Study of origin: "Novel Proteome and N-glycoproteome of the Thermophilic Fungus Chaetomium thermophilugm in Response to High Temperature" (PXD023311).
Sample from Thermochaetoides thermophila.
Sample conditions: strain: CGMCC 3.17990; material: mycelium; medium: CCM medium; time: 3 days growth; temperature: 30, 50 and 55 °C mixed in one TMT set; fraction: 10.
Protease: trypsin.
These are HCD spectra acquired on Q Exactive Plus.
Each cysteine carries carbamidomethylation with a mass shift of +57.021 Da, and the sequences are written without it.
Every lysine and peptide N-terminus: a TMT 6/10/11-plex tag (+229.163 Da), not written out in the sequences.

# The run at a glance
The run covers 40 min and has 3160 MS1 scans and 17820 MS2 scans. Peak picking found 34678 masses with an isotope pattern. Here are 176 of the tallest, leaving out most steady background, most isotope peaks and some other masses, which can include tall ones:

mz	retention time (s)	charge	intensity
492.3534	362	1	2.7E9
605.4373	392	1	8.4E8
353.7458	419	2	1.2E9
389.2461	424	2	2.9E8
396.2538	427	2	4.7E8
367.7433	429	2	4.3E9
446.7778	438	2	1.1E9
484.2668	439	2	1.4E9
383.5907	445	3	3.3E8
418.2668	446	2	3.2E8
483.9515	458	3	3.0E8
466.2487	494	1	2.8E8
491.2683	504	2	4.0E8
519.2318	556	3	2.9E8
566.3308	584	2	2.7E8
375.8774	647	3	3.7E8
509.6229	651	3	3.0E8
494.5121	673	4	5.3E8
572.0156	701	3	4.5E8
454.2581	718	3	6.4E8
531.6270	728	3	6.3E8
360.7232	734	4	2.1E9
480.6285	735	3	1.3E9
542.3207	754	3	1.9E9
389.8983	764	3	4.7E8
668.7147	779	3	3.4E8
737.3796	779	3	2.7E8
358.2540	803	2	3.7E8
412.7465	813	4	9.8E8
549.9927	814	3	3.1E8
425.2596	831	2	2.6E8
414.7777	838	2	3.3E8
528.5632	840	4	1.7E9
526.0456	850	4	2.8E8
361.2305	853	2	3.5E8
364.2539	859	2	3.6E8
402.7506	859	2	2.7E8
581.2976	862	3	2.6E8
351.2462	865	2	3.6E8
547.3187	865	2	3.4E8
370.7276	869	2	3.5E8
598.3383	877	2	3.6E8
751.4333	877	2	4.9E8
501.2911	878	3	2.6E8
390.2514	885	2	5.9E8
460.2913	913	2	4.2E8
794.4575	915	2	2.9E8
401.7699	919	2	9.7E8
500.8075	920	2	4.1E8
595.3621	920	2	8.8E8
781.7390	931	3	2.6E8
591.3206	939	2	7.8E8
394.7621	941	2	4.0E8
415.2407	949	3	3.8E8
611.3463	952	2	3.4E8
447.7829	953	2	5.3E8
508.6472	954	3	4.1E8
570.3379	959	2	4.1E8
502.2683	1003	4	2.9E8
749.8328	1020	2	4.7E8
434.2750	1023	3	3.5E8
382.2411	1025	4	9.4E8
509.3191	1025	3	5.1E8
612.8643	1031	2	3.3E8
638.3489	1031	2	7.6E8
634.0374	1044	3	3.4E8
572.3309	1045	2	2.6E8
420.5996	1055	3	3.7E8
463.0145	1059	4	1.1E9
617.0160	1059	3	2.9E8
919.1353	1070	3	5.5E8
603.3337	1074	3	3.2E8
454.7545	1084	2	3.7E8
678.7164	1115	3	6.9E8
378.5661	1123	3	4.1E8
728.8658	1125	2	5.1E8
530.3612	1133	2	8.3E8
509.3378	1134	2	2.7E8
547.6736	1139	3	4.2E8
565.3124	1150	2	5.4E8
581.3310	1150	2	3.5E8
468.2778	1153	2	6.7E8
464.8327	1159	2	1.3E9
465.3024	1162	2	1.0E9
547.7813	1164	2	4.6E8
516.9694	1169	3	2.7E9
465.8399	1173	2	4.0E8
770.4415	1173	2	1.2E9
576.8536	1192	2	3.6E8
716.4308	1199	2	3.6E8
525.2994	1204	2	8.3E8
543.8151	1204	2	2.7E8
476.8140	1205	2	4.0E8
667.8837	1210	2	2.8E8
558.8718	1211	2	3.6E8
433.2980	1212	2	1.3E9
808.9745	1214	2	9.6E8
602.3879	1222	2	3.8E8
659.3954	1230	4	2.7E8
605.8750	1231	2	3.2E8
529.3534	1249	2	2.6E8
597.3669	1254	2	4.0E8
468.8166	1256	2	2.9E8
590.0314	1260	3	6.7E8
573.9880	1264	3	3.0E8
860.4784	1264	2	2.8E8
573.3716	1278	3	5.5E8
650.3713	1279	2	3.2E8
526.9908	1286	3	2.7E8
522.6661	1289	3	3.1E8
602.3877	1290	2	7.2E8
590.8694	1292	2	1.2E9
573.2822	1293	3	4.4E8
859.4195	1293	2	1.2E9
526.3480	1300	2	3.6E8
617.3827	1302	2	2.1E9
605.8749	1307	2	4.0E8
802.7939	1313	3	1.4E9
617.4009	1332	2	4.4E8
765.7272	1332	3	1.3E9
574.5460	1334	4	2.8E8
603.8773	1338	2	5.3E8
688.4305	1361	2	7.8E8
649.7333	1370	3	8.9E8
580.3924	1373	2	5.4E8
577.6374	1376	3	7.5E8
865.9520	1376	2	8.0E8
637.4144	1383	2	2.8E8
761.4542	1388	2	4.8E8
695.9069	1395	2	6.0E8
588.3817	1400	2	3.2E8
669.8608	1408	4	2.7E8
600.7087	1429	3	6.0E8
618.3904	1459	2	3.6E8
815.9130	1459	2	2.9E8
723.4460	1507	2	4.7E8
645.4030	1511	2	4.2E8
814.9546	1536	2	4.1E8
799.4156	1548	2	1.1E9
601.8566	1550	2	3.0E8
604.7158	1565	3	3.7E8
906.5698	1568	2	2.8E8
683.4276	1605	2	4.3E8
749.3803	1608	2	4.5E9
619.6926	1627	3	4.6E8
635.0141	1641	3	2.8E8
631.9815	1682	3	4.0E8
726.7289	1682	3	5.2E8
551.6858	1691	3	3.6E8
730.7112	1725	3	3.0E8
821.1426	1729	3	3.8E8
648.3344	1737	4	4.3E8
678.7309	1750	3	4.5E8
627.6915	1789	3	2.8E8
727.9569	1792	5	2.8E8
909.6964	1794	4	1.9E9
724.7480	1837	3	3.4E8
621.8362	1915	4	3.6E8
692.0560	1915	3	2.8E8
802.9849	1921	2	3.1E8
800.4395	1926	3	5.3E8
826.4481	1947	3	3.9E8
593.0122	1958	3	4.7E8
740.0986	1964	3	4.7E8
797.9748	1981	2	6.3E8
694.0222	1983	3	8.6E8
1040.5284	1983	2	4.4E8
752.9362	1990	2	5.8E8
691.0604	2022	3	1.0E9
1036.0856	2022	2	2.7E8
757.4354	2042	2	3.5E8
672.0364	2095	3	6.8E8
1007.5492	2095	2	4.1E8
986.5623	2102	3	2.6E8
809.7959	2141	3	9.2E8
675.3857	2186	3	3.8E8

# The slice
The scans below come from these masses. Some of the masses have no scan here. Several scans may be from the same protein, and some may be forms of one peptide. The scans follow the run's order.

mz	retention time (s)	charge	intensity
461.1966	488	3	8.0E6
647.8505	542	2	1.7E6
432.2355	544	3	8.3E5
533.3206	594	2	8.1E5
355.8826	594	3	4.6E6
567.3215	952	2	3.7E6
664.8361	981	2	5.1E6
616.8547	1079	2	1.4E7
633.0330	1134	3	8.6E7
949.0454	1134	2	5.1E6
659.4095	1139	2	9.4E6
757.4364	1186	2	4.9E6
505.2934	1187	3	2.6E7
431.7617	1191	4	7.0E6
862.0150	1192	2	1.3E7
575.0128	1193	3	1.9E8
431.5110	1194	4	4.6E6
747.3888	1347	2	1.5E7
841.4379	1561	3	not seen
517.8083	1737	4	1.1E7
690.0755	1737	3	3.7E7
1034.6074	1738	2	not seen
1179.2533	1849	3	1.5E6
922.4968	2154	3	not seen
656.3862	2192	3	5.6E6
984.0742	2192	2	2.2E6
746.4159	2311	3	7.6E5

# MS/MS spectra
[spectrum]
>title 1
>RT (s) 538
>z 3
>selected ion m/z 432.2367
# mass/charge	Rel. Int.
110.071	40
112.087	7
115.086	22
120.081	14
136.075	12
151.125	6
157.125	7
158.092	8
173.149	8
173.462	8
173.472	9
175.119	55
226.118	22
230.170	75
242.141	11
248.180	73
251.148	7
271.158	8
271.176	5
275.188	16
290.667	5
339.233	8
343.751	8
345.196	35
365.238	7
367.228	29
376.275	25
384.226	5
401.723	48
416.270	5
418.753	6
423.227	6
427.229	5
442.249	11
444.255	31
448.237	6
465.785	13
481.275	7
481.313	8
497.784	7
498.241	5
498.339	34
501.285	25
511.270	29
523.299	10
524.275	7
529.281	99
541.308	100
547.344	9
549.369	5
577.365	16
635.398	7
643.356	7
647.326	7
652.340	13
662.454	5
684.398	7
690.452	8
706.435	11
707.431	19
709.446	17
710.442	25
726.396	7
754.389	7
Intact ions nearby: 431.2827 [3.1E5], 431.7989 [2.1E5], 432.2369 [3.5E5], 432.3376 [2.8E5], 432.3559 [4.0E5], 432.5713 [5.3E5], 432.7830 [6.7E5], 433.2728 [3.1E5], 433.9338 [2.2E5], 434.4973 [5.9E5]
Potential peptides:
- DPSPQPPTAR, probability 99%
From: Putative calcium-dependent phospholipid binding protein (CTHT_0008260, G0S004, Chaetomium thermophilum)
Fragment assignments:
  112.087 imm(R-17)
  158.092 y1-17
  175.119 y1
  230.170 intact tag
  271.158 y5^2
  345.196 b1
  427.229 y8^2
  442.249 b2
  444.255 y4
  501.285 a3
  511.270 b3-18
  523.299 y5-18
  529.281 b3
  541.308 y5
  652.340 y6-17
  726.396 a5
  754.389 b5

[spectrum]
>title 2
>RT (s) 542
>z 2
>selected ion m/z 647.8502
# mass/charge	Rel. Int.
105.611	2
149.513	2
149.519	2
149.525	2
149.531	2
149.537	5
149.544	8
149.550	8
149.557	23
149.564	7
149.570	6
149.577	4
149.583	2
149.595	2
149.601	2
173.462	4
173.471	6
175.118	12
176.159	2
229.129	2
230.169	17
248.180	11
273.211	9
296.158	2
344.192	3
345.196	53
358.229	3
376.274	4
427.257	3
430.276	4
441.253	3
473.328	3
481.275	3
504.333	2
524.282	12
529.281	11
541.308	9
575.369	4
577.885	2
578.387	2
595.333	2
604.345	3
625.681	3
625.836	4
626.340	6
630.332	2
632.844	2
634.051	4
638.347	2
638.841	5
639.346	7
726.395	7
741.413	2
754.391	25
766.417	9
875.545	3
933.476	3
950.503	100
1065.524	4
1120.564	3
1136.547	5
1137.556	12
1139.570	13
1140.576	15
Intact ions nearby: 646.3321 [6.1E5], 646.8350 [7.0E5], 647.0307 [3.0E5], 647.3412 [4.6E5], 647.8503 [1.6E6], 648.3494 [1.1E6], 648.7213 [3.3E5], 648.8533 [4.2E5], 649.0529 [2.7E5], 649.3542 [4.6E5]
Same neutral mass as scan 1, in a different charge state and at about the same time. Shared peaks include that scan's b1, b3, b5, y1 and y5.
Potential peptides:
- DPSPQPPTAR, probability 98%
From: Putative calcium-dependent phospholipid binding protein (CTHT_0008260, G0S004, Chaetomium thermophilum)
Fragment assignments:
  175.118 y1
  229.129 y2-17
  230.169 intact tag
  296.158 internal PPT
  345.196 b1
  524.282 y5-17
  529.281 b3
  541.308 y5
  638.841 precursor-18^2
  639.346 precursor-18^2 M+1
  726.395 a5
  754.391 b5
  766.417 y7
  933.476 y9-17
  950.503 y9

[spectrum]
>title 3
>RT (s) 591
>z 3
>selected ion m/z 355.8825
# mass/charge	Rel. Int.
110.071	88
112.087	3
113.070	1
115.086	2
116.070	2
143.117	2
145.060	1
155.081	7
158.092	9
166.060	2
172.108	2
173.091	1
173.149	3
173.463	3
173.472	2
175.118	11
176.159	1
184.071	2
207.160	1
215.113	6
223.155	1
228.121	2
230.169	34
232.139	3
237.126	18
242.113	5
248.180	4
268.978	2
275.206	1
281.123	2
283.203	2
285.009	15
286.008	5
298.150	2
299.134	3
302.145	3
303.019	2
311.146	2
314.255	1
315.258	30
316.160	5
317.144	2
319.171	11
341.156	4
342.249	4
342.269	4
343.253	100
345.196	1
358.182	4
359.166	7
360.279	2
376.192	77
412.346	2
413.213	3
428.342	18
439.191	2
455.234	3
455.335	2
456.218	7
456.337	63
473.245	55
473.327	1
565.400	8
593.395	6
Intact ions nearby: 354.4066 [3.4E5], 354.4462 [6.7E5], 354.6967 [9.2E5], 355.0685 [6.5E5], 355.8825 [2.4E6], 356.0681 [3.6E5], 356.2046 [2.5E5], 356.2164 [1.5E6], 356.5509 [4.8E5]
Potential peptides:
- LIHPGSGR, probability 99%
From: Adenylate kinase (ADK1, G0RY15, Chaetomium thermophilum)
Fragment assignments:
  110.071 imm(H)
  112.087 imm(R-17)
  145.060 internal GS
  155.081 internal PG
  158.092 y1-17
  175.118 y1
  215.113 y2-17
  228.121 y5-18^2
  230.169 intact tag
  232.139 y2
  237.126 y5^2
  242.113 internal PGS
  299.134 internal PGSG
  302.145 y3-17
  315.258 a1
  319.171 y3
  343.253 b1
  358.182 y4-18
  359.166 y4-17
  376.192 y4
  428.342 a2
  455.234 y5-18
  456.218 y5-17
  456.337 b2
  473.245 y5
  565.400 a3
  593.395 b3

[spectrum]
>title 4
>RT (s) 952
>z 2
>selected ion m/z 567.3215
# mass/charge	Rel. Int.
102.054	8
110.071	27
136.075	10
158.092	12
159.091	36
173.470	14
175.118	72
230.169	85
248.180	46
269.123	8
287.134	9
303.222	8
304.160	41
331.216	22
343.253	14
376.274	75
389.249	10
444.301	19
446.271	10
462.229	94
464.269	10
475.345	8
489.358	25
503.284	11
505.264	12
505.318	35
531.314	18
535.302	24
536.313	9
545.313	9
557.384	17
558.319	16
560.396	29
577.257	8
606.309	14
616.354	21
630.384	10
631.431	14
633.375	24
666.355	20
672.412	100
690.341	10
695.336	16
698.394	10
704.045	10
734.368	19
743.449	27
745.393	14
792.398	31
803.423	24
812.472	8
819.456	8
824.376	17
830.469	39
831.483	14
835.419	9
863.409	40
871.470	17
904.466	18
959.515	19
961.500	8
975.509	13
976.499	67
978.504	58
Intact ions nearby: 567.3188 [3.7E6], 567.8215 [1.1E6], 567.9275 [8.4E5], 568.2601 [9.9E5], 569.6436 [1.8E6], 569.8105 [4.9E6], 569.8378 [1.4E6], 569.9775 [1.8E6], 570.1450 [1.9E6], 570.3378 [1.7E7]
Potential peptides:
- TILDASER, probability 99%
From: Short-chain dehydrogenase/reductase 3 (CTHT_0053510, G0SDZ1, Chaetomium thermophilum)
Fragment assignments:
  102.054 imm(E)
  158.092 y1-17
  175.118 y1
  230.169 intact tag
  287.134 y2-17
  303.222 a1
  304.160 y2
  331.216 b1
  444.301 b2
  462.229 y4
  557.384 b3
  558.319 precursor-18^2
  577.257 y5
  672.412 b4
  690.341 y6
  743.449 b5
  803.423 y7
  812.472 b6-18
  959.515 b7

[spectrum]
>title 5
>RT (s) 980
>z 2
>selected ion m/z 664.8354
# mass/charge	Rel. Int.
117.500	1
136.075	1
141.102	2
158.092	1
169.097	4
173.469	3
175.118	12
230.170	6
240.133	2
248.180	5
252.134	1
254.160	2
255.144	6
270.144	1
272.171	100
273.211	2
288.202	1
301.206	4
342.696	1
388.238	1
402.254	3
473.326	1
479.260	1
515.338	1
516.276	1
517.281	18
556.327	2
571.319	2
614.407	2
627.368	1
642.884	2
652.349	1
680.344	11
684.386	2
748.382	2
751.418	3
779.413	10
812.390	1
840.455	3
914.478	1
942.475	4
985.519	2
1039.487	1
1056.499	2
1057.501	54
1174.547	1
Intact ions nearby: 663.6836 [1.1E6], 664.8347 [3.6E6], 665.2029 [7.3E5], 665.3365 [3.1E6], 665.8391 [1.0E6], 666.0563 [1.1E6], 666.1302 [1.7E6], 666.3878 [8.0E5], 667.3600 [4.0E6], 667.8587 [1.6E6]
Potential peptides:
- ATDYVYDPR, probability 99%
From: Putative calcium-dependent phospholipid binding protein (CTHT_0008260, G0S004, Chaetomium thermophilum)
Fragment assignments:
  136.075 imm(Y)
  158.092 y1-17
  175.118 y1
  230.170 intact tag
  254.160 y2-18
  255.144 y2-17
  272.171 y2
  273.211 a1
  301.206 b1
  402.254 b2
  517.281 b3
  652.349 a4
  680.344 b4
  751.418 a5
  779.413 b5
  812.390 y6
  914.478 a6
  942.475 b6
  1039.487 b7-18
  1057.501 b7

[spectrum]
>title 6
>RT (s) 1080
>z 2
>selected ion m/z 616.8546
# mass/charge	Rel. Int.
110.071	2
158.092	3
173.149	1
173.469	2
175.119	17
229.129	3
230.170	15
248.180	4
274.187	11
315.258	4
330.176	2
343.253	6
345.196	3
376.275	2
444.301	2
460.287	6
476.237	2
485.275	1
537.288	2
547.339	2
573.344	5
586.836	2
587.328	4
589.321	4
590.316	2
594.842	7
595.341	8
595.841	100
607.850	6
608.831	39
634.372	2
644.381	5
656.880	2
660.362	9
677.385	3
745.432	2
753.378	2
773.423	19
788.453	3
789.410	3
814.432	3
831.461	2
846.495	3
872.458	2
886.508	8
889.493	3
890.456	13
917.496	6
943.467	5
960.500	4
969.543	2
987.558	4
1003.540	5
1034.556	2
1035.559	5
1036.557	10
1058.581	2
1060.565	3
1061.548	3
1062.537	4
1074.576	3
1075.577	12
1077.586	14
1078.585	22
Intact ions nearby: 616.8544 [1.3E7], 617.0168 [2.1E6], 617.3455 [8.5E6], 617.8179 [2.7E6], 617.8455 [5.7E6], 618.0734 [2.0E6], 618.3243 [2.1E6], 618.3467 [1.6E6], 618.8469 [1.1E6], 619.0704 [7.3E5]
Potential peptides:
- LTEAELTAR, probability 99%
From: Uncharacterized protein (CTHT_0064360, G0SEN3, Chaetomium thermophilum)
Fragment assignments:
  158.092 y1-17
  175.119 y1
  229.129 y2-17
  230.170 intact tag
  315.258 a1
  330.176 y3-17
  343.253 b1
  444.301 b2
  460.287 y4
  573.344 b3
  607.850 precursor-18^2
  644.381 b4
  660.362 y6
  745.432 a5
  773.423 b5
  789.410 y7
  886.508 b6
  890.456 y8
  969.543 b7-18
  987.558 b7

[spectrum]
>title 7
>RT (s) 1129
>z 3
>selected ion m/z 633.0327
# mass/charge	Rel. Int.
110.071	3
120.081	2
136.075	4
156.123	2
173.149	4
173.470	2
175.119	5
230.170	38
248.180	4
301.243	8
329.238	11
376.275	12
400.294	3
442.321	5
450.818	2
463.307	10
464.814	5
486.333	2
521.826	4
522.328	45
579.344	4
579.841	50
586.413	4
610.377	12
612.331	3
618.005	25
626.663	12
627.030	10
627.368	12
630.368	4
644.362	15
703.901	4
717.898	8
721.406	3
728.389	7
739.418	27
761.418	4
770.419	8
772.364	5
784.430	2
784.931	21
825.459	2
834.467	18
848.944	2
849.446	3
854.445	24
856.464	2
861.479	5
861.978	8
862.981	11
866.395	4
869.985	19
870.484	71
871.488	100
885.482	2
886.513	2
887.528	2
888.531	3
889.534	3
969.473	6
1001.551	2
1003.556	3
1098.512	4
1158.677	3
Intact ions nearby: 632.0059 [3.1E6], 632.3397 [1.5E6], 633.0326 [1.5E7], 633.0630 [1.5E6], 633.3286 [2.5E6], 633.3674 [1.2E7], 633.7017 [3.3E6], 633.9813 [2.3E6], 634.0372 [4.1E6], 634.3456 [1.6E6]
Potential peptides:
- VLKEDDEFSK, probability 99%
From: Initiation factor 2 beta-like protein (CTHT_0051270, G0SDC3, Chaetomium thermophilum)
Fragment assignments:
  120.081 imm(F)
  230.170 intact tag
  301.243 a1
  329.238 b1
  376.275 y1
  400.294 b3^2
  442.321 b2
  463.307 y2
  464.814 b4^2
  522.328 b5^2
  579.841 b6^2
  610.377 y3
  627.030 precursor-18^3
  627.368 precursor-18^3 M+1
  644.362 b7^2
  717.898 b8^2
  721.406 y4-18
  728.389 y8^2
  739.418 y4
  761.418 b9^2
  784.931 y9^2
  854.445 y5
  969.473 y6
  1098.512 y7
  1158.677 b6

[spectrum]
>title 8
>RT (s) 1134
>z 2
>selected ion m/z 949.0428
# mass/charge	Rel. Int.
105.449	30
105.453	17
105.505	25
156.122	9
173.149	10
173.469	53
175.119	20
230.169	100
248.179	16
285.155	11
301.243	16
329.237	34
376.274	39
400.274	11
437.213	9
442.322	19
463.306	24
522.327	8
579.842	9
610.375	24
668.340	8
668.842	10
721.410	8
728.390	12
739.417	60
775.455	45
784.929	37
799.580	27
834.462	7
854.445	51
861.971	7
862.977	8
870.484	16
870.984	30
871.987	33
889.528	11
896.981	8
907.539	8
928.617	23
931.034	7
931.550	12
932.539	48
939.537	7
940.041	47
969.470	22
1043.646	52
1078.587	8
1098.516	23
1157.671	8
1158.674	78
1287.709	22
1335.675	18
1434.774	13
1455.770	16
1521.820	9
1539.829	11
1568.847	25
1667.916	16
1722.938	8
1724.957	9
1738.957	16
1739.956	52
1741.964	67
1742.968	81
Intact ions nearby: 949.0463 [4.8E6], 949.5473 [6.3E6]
The same neutral mass as scan 7, in a different charge state and at about the same time. Shared peaks include scan 7's y2, y3, y4, y5, y6, y7, y8^2 and y9^2.
Potential peptides:
- VLKEDDEFSK, probability 99%
From: Initiation factor 2 beta-like protein (CTHT_0051270, G0SDC3, Chaetomium thermophilum)
Fragment assignments:
  230.169 intact tag
  301.243 a1
  329.237 b1
  376.274 y1
  442.322 b2
  463.306 y2
  522.327 b5^2
  579.842 b6^2
  610.375 y3
  721.410 y4-18
  728.390 y8^2
  739.417 y4
  784.929 y9^2
  799.580 b3
  854.445 y5
  928.617 b4
  940.041 precursor-18^2
  969.470 y6
  1043.646 b5
  1098.516 y7
  1158.674 b6
  1287.709 b7
  1434.774 b8
  1455.770 y8
  1521.820 b9
  1568.847 y9

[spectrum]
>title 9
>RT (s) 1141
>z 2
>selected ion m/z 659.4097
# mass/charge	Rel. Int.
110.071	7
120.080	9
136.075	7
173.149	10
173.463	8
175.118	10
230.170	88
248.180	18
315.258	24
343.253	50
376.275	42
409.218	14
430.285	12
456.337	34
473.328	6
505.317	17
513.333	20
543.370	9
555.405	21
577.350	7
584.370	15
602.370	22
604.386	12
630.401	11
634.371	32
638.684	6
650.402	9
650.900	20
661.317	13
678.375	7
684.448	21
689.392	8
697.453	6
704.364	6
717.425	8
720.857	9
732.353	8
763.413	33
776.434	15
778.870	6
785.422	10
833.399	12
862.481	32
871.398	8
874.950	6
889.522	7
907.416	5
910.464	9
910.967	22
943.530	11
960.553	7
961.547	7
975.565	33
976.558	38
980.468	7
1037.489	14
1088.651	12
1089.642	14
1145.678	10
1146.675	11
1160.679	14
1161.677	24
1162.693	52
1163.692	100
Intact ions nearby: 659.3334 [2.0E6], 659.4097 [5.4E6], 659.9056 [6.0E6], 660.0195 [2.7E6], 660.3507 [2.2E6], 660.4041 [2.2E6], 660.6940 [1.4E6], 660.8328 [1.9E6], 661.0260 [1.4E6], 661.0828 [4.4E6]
Potential peptides:
- LLVEGSNK, probability 99%
From: Methyltransferase-like protein (CTHT_0013910, G0S1K3, Chaetomium thermophilum)
Fragment assignments:
  230.170 intact tag
  315.258 a1
  343.253 b1
  376.275 y1
  456.337 b2
  555.405 b3
  577.350 y3
  634.371 y4
  650.402 precursor-18^2
  650.900 precursor-17^2
  684.448 b4
  763.413 y5
  862.481 y6
  975.565 y7
Further peaks fit a co-eluting peptide: CVGDATFGPM[Oxidation]LAHK (3+, m/z 660.01): y2 513.333, y3 584.370, b4 661.317, y4 697.453, b5 732.353, b6 833.399, b7 980.468, b8 1037.489

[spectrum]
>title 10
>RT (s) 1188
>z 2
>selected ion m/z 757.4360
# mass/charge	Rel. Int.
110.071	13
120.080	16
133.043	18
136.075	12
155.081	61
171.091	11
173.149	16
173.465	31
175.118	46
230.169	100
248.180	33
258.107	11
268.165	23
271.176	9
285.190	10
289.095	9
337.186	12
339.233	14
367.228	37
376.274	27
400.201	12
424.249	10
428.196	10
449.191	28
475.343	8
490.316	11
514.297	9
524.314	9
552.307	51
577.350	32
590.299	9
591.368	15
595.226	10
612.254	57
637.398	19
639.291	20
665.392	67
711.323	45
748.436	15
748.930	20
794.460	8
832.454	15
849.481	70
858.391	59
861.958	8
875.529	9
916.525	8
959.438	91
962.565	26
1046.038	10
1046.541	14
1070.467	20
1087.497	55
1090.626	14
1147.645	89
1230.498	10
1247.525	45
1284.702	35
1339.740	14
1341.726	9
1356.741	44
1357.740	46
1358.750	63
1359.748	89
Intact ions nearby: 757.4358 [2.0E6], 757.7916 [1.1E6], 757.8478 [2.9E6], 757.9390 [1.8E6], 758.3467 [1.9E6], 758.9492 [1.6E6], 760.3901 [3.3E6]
Potential peptides:
- HGQIPLSTYLR, probability 99%
From: 60S ribosomal protein l21-like protein (CTHT_0011760, G0S0Z3, Chaetomium thermophilum)
Fragment assignments:
  110.071 imm(H)
  136.075 imm(Y)
  175.118 y1
  230.169 intact tag
  271.176 y2-17
  339.233 a1
  367.228 b1
  424.249 b2
  524.314 a3
  552.307 b3
  637.398 a4
  665.392 b4
  748.436 precursor-18^2
  748.930 precursor-17^2
  832.454 y7-17
  849.481 y7
  875.529 b6
  962.565 b7
  1090.626 y9
  1147.645 y10

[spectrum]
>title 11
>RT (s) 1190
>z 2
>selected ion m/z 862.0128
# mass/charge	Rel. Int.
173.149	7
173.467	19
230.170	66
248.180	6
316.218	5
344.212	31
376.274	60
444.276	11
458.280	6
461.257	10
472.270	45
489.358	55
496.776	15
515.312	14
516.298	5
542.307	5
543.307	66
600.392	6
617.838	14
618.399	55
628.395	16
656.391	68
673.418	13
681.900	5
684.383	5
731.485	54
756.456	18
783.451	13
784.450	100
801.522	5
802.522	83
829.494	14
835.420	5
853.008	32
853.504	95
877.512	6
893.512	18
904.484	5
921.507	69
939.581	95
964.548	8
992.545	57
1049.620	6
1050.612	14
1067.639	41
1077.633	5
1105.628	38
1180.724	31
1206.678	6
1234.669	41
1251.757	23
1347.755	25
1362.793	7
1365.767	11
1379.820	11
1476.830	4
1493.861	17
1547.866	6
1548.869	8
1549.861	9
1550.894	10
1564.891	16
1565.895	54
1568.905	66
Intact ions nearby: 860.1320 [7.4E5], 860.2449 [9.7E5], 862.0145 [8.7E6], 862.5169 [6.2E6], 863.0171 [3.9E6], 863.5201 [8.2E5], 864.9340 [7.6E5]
Potential peptides:
- NQALQHAIELK, probability 99%
From: Adenylate kinase (ADK1, G0RY15, Chaetomium thermophilum)
Fragment assignments:
  230.170 intact tag
  316.218 a1
  344.212 b1
  376.274 y1
  444.276 a2
  461.257 b6^2
  472.270 b2
  489.358 y2
  496.776 b7^2
  515.312 a3
  543.307 b3
  600.392 y3-18
  617.838 b9^2
  618.399 y3
  628.395 a4
  656.391 b4
  681.900 y10-17^2
  731.485 y4
  756.456 a5
  784.450 b5
  802.522 y5
  853.008 precursor-18^2
  853.504 precursor-17^2
  893.512 a6
  904.484 b6-17
  921.507 b6
  939.581 y6
  964.548 a7
  992.545 b7
  1049.620 y7-18
  1050.612 y7-17
  1067.639 y7
  1077.633 a8
  1105.628 b8
  1180.724 y8
  1206.678 a9
  1234.669 b9
  1251.757 y9
  1347.755 b10
  1362.793 y10-17
  1379.820 y10

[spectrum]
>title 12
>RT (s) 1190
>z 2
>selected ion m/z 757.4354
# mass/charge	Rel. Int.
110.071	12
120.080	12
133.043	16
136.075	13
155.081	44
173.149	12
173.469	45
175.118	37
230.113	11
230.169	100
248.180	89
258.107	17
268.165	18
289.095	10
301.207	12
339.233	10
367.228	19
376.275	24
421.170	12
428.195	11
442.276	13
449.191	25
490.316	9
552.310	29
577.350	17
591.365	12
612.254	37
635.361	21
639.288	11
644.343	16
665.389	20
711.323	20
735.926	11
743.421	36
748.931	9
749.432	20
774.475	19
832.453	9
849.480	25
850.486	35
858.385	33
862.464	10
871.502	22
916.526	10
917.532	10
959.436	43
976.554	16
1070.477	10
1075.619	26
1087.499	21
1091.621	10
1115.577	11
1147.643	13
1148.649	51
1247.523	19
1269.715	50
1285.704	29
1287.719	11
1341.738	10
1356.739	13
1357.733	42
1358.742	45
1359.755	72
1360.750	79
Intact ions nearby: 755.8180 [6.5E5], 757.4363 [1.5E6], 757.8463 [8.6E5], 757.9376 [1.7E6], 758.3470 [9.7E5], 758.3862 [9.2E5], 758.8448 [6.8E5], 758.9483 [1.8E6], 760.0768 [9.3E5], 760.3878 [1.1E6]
The same precursor as scan 10 and at about the same time. Shared peaks include that scan's b1, b3, b4, y1, y7 and y10.
Potential peptides:
- HGQIPLSTYLR, probability 90%
From: 60S ribosomal protein l21-like protein (CTHT_0011760, G0S0Z3, Chaetomium thermophilum)
Fragment assignments:
  110.071 imm(H)
  136.075 imm(Y)
  175.118 y1
  230.169 intact tag
  339.233 a1
  367.228 b1
  552.310 b3
  665.389 b4
  832.453 y7-17
  849.480 y7
  1147.643 y10

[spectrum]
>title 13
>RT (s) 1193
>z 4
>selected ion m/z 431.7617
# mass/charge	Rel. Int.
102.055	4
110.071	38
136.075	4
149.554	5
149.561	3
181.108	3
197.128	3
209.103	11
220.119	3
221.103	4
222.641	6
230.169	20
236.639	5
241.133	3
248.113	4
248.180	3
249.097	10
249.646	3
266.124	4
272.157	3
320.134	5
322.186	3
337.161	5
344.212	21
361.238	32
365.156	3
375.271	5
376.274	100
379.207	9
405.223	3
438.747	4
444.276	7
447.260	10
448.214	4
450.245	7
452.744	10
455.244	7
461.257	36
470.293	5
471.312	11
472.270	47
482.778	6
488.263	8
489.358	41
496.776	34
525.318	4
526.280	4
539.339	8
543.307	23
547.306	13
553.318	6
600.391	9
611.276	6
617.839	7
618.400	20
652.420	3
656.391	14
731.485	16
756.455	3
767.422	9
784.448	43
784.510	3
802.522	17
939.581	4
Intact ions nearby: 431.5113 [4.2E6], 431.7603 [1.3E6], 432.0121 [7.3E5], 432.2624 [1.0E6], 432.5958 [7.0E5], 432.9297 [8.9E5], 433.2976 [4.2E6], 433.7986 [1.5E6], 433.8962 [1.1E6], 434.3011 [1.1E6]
Potential peptides:
- NQALQHAIELK with an M+1 precursor, probability 99%
From: Adenylate kinase (ADK1, G0RY15, Chaetomium thermophilum)
Fragment assignments:
  102.055 imm(E)
  110.071 imm(H)
  181.108 internal HA-28
  209.103 internal HA
  230.169 intact tag
  266.124 internal QH
  322.186 internal HAI
  337.161 internal QHA
  344.212 b1
  376.274 y1
  379.207 internal LQH
  444.276 a2
  450.245 internal ALQH
  452.744 b6-17^2
  455.244 b2-17
  461.257 b6^2
  470.293 y6^2
  472.270 b2
  488.263 b7-17^2
  489.358 y2
  496.776 b7^2
  525.318 y7-18^2
  526.280 b3-17
  543.307 b3
  553.318 b8^2
  600.391 y3-18
  617.839 b9^2
  618.400 y3
  656.391 b4
  731.485 y4
  756.455 a5
  767.422 b5-17
  784.448 b5
  784.510 y5-18
  802.522 y5
  939.581 y6

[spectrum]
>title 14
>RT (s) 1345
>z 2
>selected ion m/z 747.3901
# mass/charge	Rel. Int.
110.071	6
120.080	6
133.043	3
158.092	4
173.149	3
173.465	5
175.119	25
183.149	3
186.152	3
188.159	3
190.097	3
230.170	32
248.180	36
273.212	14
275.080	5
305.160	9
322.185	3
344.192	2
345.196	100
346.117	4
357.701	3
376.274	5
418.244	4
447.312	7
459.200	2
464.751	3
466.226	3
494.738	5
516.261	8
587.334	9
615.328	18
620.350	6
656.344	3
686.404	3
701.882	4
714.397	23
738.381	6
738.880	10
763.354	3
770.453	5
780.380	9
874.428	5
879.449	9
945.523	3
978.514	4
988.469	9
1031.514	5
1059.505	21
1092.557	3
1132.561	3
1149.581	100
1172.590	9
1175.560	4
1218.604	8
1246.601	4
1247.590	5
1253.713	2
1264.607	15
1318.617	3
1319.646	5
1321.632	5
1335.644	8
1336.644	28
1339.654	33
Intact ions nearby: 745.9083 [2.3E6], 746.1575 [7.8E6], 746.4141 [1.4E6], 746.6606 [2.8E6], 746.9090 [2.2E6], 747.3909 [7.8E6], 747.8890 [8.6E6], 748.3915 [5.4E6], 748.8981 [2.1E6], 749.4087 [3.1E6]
Potential peptides: unassigned

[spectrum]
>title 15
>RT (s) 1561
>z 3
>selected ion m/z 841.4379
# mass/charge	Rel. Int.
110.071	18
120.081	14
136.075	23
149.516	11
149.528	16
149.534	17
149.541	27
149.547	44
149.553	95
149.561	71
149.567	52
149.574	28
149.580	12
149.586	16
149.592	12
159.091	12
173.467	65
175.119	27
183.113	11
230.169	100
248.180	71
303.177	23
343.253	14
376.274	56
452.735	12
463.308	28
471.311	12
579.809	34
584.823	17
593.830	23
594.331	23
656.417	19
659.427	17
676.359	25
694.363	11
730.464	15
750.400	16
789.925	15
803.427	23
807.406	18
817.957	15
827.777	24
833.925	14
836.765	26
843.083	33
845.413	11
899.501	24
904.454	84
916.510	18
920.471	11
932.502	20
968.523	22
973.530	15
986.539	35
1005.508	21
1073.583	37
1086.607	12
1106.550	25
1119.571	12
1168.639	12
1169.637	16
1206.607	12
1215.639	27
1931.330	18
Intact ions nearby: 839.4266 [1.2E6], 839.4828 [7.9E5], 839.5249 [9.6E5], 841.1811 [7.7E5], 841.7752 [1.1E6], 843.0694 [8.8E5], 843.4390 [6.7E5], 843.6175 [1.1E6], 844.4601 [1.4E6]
Potential peptides:
- LVVDADGSVTMVTTPNDDSK, probability 99%
From: Initiation factor 2 beta-like protein (CTHT_0051270, G0SDC3, Chaetomium thermophilum)
Fragment assignments:
  230.169 intact tag
  343.253 b1
  376.274 y1
  452.735 y6^2
  463.308 y2
  656.417 b4
  807.406 y5
  899.501 b7
  904.454 y6
  968.523 b8-18
  986.539 b8
  1005.508 y7
  1106.550 y8
  1168.639 b10-18
  1169.637 b10-18 M+1

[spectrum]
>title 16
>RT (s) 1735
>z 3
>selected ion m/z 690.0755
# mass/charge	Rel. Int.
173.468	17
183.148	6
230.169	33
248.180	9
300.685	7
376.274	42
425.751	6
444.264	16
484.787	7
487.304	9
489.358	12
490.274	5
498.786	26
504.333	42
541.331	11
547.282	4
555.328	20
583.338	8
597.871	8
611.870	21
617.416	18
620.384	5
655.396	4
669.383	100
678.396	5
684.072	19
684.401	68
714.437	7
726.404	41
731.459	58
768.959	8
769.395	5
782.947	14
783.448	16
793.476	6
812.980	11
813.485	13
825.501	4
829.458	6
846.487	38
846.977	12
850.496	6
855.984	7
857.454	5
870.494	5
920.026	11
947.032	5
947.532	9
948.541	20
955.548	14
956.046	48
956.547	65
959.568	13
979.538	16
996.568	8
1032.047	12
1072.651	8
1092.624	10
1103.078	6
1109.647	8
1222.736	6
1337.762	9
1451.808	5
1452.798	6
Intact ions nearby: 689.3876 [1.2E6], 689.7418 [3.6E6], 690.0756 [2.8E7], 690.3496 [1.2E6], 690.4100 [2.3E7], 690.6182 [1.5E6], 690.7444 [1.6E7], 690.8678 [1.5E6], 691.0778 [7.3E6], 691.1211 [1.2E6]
Potential peptides:
- VDRPLGELIDNLQK, probability 99%
From: V-type proton ATPase subunit C (CTHT_0059350, G0SEQ7, Chaetomium thermophilum)
Fragment assignments:
  230.169 intact tag
  300.685 b3^2
  376.274 y1
  425.751 b6-17^2
  444.264 b2
  487.304 y2-17
  490.274 b7-17^2
  498.786 b7^2
  504.333 y2
  555.328 b8^2
  583.338 b3-17
  611.870 b9^2
  617.416 y3
  669.383 b10^2
  684.072 precursor-18^3
  684.401 precursor-17^3
  714.437 y4-17
  726.404 b11^2
  731.459 y4
  782.947 b12^2
  783.448 b12^2 M+1
  793.476 b5-17
  812.980 y12^2
  813.485 y12^2 M+1
  829.458 y5-17
  846.487 y5
  846.977 b13^2
  850.496 b6-17
  870.494 y13^2
  959.568 y6
  979.538 b7-17
  996.568 b7
  1072.651 y7
  1092.624 b8-17
  1109.647 b8
  1222.736 b9
  1337.762 b10
  1451.808 b11

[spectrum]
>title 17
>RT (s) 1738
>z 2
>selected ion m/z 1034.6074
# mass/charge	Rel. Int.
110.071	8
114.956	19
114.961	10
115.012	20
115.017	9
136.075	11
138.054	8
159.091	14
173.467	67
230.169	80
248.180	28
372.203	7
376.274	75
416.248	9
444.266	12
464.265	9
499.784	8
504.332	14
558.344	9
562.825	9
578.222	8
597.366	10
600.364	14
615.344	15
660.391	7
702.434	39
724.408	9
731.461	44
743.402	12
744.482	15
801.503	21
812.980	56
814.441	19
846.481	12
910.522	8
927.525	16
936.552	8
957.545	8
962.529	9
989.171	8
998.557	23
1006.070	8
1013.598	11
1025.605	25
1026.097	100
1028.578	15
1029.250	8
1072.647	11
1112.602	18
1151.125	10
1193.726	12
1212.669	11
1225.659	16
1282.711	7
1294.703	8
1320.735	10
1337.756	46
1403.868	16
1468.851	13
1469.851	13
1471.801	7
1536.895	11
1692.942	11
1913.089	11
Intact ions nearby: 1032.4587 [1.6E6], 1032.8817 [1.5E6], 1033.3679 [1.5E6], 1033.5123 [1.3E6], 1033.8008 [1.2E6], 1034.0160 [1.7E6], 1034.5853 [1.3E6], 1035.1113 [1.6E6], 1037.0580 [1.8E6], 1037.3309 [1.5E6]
Same neutral mass as scan 16, at another charge and at about the same time. Recurring here: scan 16's b2, b10, y1, y2, y4, y5, y7 and y12^2.
Potential peptides:
- VDRPLGELIDNLQK, probability 99%
From: V-type proton ATPase subunit C (CTHT_0059350, G0SEQ7, Chaetomium thermophilum)
Fragment assignments:
  230.169 intact tag
  376.274 y1
  444.266 b2
  504.332 y2
  600.364 b3
  731.461 y4
  812.980 y12^2
  846.481 y5
  1025.605 precursor-18^2
  1026.097 precursor-17^2
  1072.647 y7
  1320.735 b10-17
  1337.756 b10
  1468.851 y11
  1469.851 y11 M+1
  1692.942 b13

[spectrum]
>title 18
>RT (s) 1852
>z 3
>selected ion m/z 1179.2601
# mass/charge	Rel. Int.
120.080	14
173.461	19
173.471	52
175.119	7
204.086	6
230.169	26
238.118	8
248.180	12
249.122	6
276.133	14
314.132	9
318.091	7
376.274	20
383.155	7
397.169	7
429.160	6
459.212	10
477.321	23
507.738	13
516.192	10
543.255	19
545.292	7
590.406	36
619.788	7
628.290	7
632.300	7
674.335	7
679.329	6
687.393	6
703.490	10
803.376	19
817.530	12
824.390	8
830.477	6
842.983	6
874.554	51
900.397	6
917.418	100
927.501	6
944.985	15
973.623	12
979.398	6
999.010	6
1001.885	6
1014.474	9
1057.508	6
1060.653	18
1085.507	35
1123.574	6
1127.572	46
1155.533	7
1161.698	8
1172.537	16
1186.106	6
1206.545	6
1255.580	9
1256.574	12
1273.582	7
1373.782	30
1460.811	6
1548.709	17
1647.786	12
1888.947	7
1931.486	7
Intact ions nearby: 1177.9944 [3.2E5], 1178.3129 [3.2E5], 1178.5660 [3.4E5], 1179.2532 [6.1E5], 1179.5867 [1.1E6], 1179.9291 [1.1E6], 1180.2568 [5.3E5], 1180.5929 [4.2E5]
Potential peptides:
- WEEENPASTFQVPTDDSPDTSVGNIITK, probability 90%
From: Mitochondrial exoribonuclease II-like protein (CTHT_0059740, G0SEU5, Chaetomium thermophilum)
Fragment assignments:
  120.080 imm(F)
  230.169 intact tag
  249.122 internal TF
  276.133 internal FQ
  314.132 internal PTD
  318.091 internal DDS
  376.274 y1
  429.160 internal PTDD
  477.321 y2
  516.192 internal PTDDS
  545.292 b2
  590.406 y3
  632.300 internal PASTFQ
  674.335 b3
  687.393 y11^2
  703.490 y4
  803.376 b4
  817.530 y5
  874.554 y6
  900.397 b5-17
  917.418 b5
  944.985 y16^2
  973.623 y7
  1014.474 b6
  1057.508 a7
  1060.653 y8
  1085.507 b7
  1123.574 y19-17^2
  1161.698 y9
  1172.537 b8
  1255.580 b9-18
  1256.574 b9-18 M+1
  1273.582 b9
  1373.782 y11
  1460.811 y12
  1548.709 b11
  1647.786 b12

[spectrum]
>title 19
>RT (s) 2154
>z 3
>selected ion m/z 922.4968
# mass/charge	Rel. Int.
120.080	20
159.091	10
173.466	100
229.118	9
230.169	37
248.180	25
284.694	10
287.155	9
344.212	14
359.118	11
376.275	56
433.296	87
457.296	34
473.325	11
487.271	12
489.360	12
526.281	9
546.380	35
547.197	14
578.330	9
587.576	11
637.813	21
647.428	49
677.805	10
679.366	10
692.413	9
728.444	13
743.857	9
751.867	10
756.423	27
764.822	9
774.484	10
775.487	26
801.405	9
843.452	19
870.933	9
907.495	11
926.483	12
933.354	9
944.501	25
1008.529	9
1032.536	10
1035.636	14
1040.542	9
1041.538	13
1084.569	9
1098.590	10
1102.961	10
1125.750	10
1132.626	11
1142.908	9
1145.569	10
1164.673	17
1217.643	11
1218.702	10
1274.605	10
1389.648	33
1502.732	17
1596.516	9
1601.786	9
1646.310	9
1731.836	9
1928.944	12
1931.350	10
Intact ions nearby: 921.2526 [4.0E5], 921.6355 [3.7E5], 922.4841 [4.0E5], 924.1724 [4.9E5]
Potential peptides: unassigned

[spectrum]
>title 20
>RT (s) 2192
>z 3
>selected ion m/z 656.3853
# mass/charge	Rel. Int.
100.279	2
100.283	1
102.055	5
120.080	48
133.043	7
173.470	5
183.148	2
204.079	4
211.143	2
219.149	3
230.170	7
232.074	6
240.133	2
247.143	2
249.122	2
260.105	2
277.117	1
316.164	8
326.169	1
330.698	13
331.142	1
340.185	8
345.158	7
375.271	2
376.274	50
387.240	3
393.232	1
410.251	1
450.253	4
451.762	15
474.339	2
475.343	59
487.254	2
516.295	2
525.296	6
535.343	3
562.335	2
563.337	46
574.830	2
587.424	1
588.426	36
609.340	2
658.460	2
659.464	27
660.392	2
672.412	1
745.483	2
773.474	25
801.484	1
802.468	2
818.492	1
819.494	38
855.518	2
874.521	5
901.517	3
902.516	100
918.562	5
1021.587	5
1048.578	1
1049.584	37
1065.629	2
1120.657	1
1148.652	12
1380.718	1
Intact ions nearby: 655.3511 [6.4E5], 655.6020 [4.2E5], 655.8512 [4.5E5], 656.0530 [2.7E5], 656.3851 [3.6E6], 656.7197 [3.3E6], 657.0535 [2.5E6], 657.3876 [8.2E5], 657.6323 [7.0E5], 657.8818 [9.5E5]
Potential peptides:
- YGLPLEFVCALVK, probability 99%
From: V-type proton ATPase subunit C (CTHT_0059350, G0SEQ7, Chaetomium thermophilum)
Fragment assignments:
  102.055 imm(E)
  120.080 imm(F)
  133.043 imm(C(cam))
  183.148 internal LP-28
  204.079 internal CA-28
  211.143 internal LP
  219.149 internal FV-28
  230.170 intact tag
  232.074 internal CA
  247.143 internal FV
  249.122 internal EF-28
  260.105 internal VC
  277.117 internal EF
  331.142 internal VCA
  340.185 internal PLE
  345.158 internal CAL
  376.274 y1
  393.232 b1
  410.251 y5^2
  450.253 b2
  475.343 y2
  487.254 internal PLEF
  535.343 a3
  563.337 b3
  588.426 y3
  659.464 y4
  660.392 b4
  745.483 a5
  773.474 b5
  802.468 y5-17
  819.494 y5
  874.521 a6
  902.516 b6
  918.562 y6
  1021.587 a7
  1049.584 b7
  1065.629 y7
  1120.657 a8
  1148.652 b8

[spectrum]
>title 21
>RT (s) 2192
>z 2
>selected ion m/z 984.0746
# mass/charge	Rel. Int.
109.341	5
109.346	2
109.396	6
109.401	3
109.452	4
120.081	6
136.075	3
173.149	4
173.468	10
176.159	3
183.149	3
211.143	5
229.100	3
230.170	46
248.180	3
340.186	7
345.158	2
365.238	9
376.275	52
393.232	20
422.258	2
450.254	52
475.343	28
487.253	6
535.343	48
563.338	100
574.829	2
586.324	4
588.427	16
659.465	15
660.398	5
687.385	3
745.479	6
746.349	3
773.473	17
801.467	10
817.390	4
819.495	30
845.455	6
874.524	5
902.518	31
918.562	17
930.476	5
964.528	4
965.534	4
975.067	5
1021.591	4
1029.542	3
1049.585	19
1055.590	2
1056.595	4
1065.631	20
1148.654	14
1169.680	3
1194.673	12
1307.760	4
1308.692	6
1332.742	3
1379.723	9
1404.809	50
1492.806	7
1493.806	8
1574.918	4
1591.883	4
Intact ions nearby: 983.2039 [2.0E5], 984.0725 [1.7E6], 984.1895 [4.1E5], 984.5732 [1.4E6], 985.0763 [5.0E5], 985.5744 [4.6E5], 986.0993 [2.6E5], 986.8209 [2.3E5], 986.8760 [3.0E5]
The same neutral mass as scan 20, in a different charge state and at about the same time. Recurring here: scan 20's b8, y1, y2, y3, y4, y5, y6 and y7.
Potential peptides:
- YGLPLEFVCALVK, probability 99%
From: V-type proton ATPase subunit C (CTHT_0059350, G0SEQ7, Chaetomium thermophilum)
Fragment assignments:
  120.081 imm(F)
  136.075 imm(Y)
  183.149 internal LP-28
  211.143 internal LP
  230.170 intact tag
  340.186 internal PLE
  345.158 internal CAL
  365.238 a1
  376.275 y1
  393.232 b1
  422.258 a2
  450.254 b2
  475.343 y2
  487.253 internal PLEF
  535.343 a3
  563.338 b3
  586.324 internal PLEFV
  588.427 y3
  659.465 y4
  745.479 a5
  746.349 internal PLEFVC
  773.473 b5
  819.495 y5
  874.524 a6
  902.518 b6
  918.562 y6
  975.067 precursor-18^2
  1021.591 a7
  1049.585 b7
  1065.631 y7
  1148.654 b8
  1194.673 y8
  1307.760 y9
  1308.692 b9
  1379.723 b10
  1404.809 y10
  1492.806 b11
  1493.806 b11 M+1
  1574.918 y12
  1591.883 b12

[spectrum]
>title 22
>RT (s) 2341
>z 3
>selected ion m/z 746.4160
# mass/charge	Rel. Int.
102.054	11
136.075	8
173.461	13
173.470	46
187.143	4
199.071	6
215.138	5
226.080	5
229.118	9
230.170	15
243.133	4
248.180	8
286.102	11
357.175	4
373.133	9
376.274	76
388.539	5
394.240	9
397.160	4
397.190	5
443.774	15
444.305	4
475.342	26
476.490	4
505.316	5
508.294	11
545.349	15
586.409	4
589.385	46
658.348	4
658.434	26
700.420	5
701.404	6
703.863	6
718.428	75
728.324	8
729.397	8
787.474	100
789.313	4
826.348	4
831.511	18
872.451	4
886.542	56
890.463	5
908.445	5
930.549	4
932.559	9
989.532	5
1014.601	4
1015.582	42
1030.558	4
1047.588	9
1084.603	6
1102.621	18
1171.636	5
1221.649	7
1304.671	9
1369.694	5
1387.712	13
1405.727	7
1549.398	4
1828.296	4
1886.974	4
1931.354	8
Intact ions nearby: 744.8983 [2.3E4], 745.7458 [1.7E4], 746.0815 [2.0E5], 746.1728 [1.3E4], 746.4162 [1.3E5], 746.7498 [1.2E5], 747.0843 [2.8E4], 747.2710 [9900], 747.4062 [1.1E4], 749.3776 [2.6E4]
Potential peptides: no peptide assigned
A peptide near this m/z would explain some peaks: TITLEVESSDTIENVK (3+, m/z 746.08): y1 376.274, b2 444.305, y2 475.342, b3 545.349, y3 589.385, b4 658.434, y4 718.428, b5 787.474, y5 831.511, b6 886.542, y6 932.559, b7 1015.582, y7 1047.588, b8 1102.621, y9 1221.649, b10 1304.671, b11 1405.727

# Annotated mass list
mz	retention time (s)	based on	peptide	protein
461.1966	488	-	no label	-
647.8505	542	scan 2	DPSPQPPTAR	Putative calcium-dependent phospholipid binding protein (G0S004)
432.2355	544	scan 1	DPSPQPPTAR	Putative calcium-dependent phospholipid binding protein (G0S004)
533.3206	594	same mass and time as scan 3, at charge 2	LIHPGSGR	ADK1
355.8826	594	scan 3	LIHPGSGR	ADK1
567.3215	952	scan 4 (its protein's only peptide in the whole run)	TILDASER	Short-chain dehydrogenase/reductase 3 (G0SDZ1) (rests on one peptide)
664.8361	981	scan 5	ATDYVYDPR	Putative calcium-dependent phospholipid binding protein (G0S004)
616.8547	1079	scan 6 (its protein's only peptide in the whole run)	LTEAELTAR	Uncharacterized protein (G0SEN3) (rests on one peptide)
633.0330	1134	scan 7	VLKEDDEFSK	Initiation factor 2 beta-like protein (G0SDC3)
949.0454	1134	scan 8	VLKEDDEFSK	Initiation factor 2 beta-like protein (G0SDC3)
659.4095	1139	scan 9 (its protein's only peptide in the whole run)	LLVEGSNK	Methyltransferase-like protein (G0S1K3) (rests on one peptide)
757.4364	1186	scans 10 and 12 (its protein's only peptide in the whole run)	HGQIPLSTYLR	60S ribosomal protein l21-like protein (G0S0Z3) (rests on one peptide)
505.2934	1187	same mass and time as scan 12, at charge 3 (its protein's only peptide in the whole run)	HGQIPLSTYLR	60S ribosomal protein l21-like protein (G0S0Z3) (rests on one peptide)
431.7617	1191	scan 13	NQALQHAIELK with an M+1 precursor	ADK1
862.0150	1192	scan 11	NQALQHAIELK	ADK1
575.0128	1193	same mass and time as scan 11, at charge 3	NQALQHAIELK	ADK1
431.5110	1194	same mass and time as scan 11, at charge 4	NQALQHAIELK	ADK1
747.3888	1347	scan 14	no label	-
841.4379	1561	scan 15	LVVDADGSVTMVTTPNDDSK	Initiation factor 2 beta-like protein (G0SDC3)
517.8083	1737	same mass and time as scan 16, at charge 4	VDRPLGELIDNLQK	V-type proton ATPase subunit C (G0SEQ7)
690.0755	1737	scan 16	VDRPLGELIDNLQK	V-type proton ATPase subunit C (G0SEQ7)
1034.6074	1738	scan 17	VDRPLGELIDNLQK	V-type proton ATPase subunit C (G0SEQ7)
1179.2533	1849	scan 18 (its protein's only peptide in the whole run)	WEEENPASTFQVPTDDSPDTSVGNIITK	Mitochondrial exoribonuclease II-like protein (G0SEU5) (rests on one peptide)
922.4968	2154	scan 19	no label	-
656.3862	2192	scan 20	YGLPLEFVCALVK	V-type proton ATPase subunit C (G0SEQ7)
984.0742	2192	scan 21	YGLPLEFVCALVK	V-type proton ATPase subunit C (G0SEQ7)
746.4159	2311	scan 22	no label	-

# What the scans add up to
- Scans 1, 2 and 5: 2 peptides of Putative calcium-dependent phospholipid binding protein (CTHT_0008260, G0S004, Chaetomium thermophilum). These scans cover residues 145-153 and 302-311 of its 726 residues.
- Scans 3, 11 and 13: 2 peptides of Adenylate kinase (ADK1, G0RY15, Chaetomium thermophilum). These scans cover residues 148-158 and 172-179 of its 274 residues.
- Scans 7, 8 and 15: 2 peptides of Initiation factor 2 beta-like protein (CTHT_0051270, G0SDC3, Chaetomium thermophilum). These scans cover residues 24-43 and 136-145 of its 343 residues.
- Scans 16, 17, 20 and 21: 2 peptides of V-type proton ATPase subunit C (CTHT_0059350, G0SEQ7, Chaetomium thermophilum). These scans cover residues 114-127 and 310-322 of its 384 residues.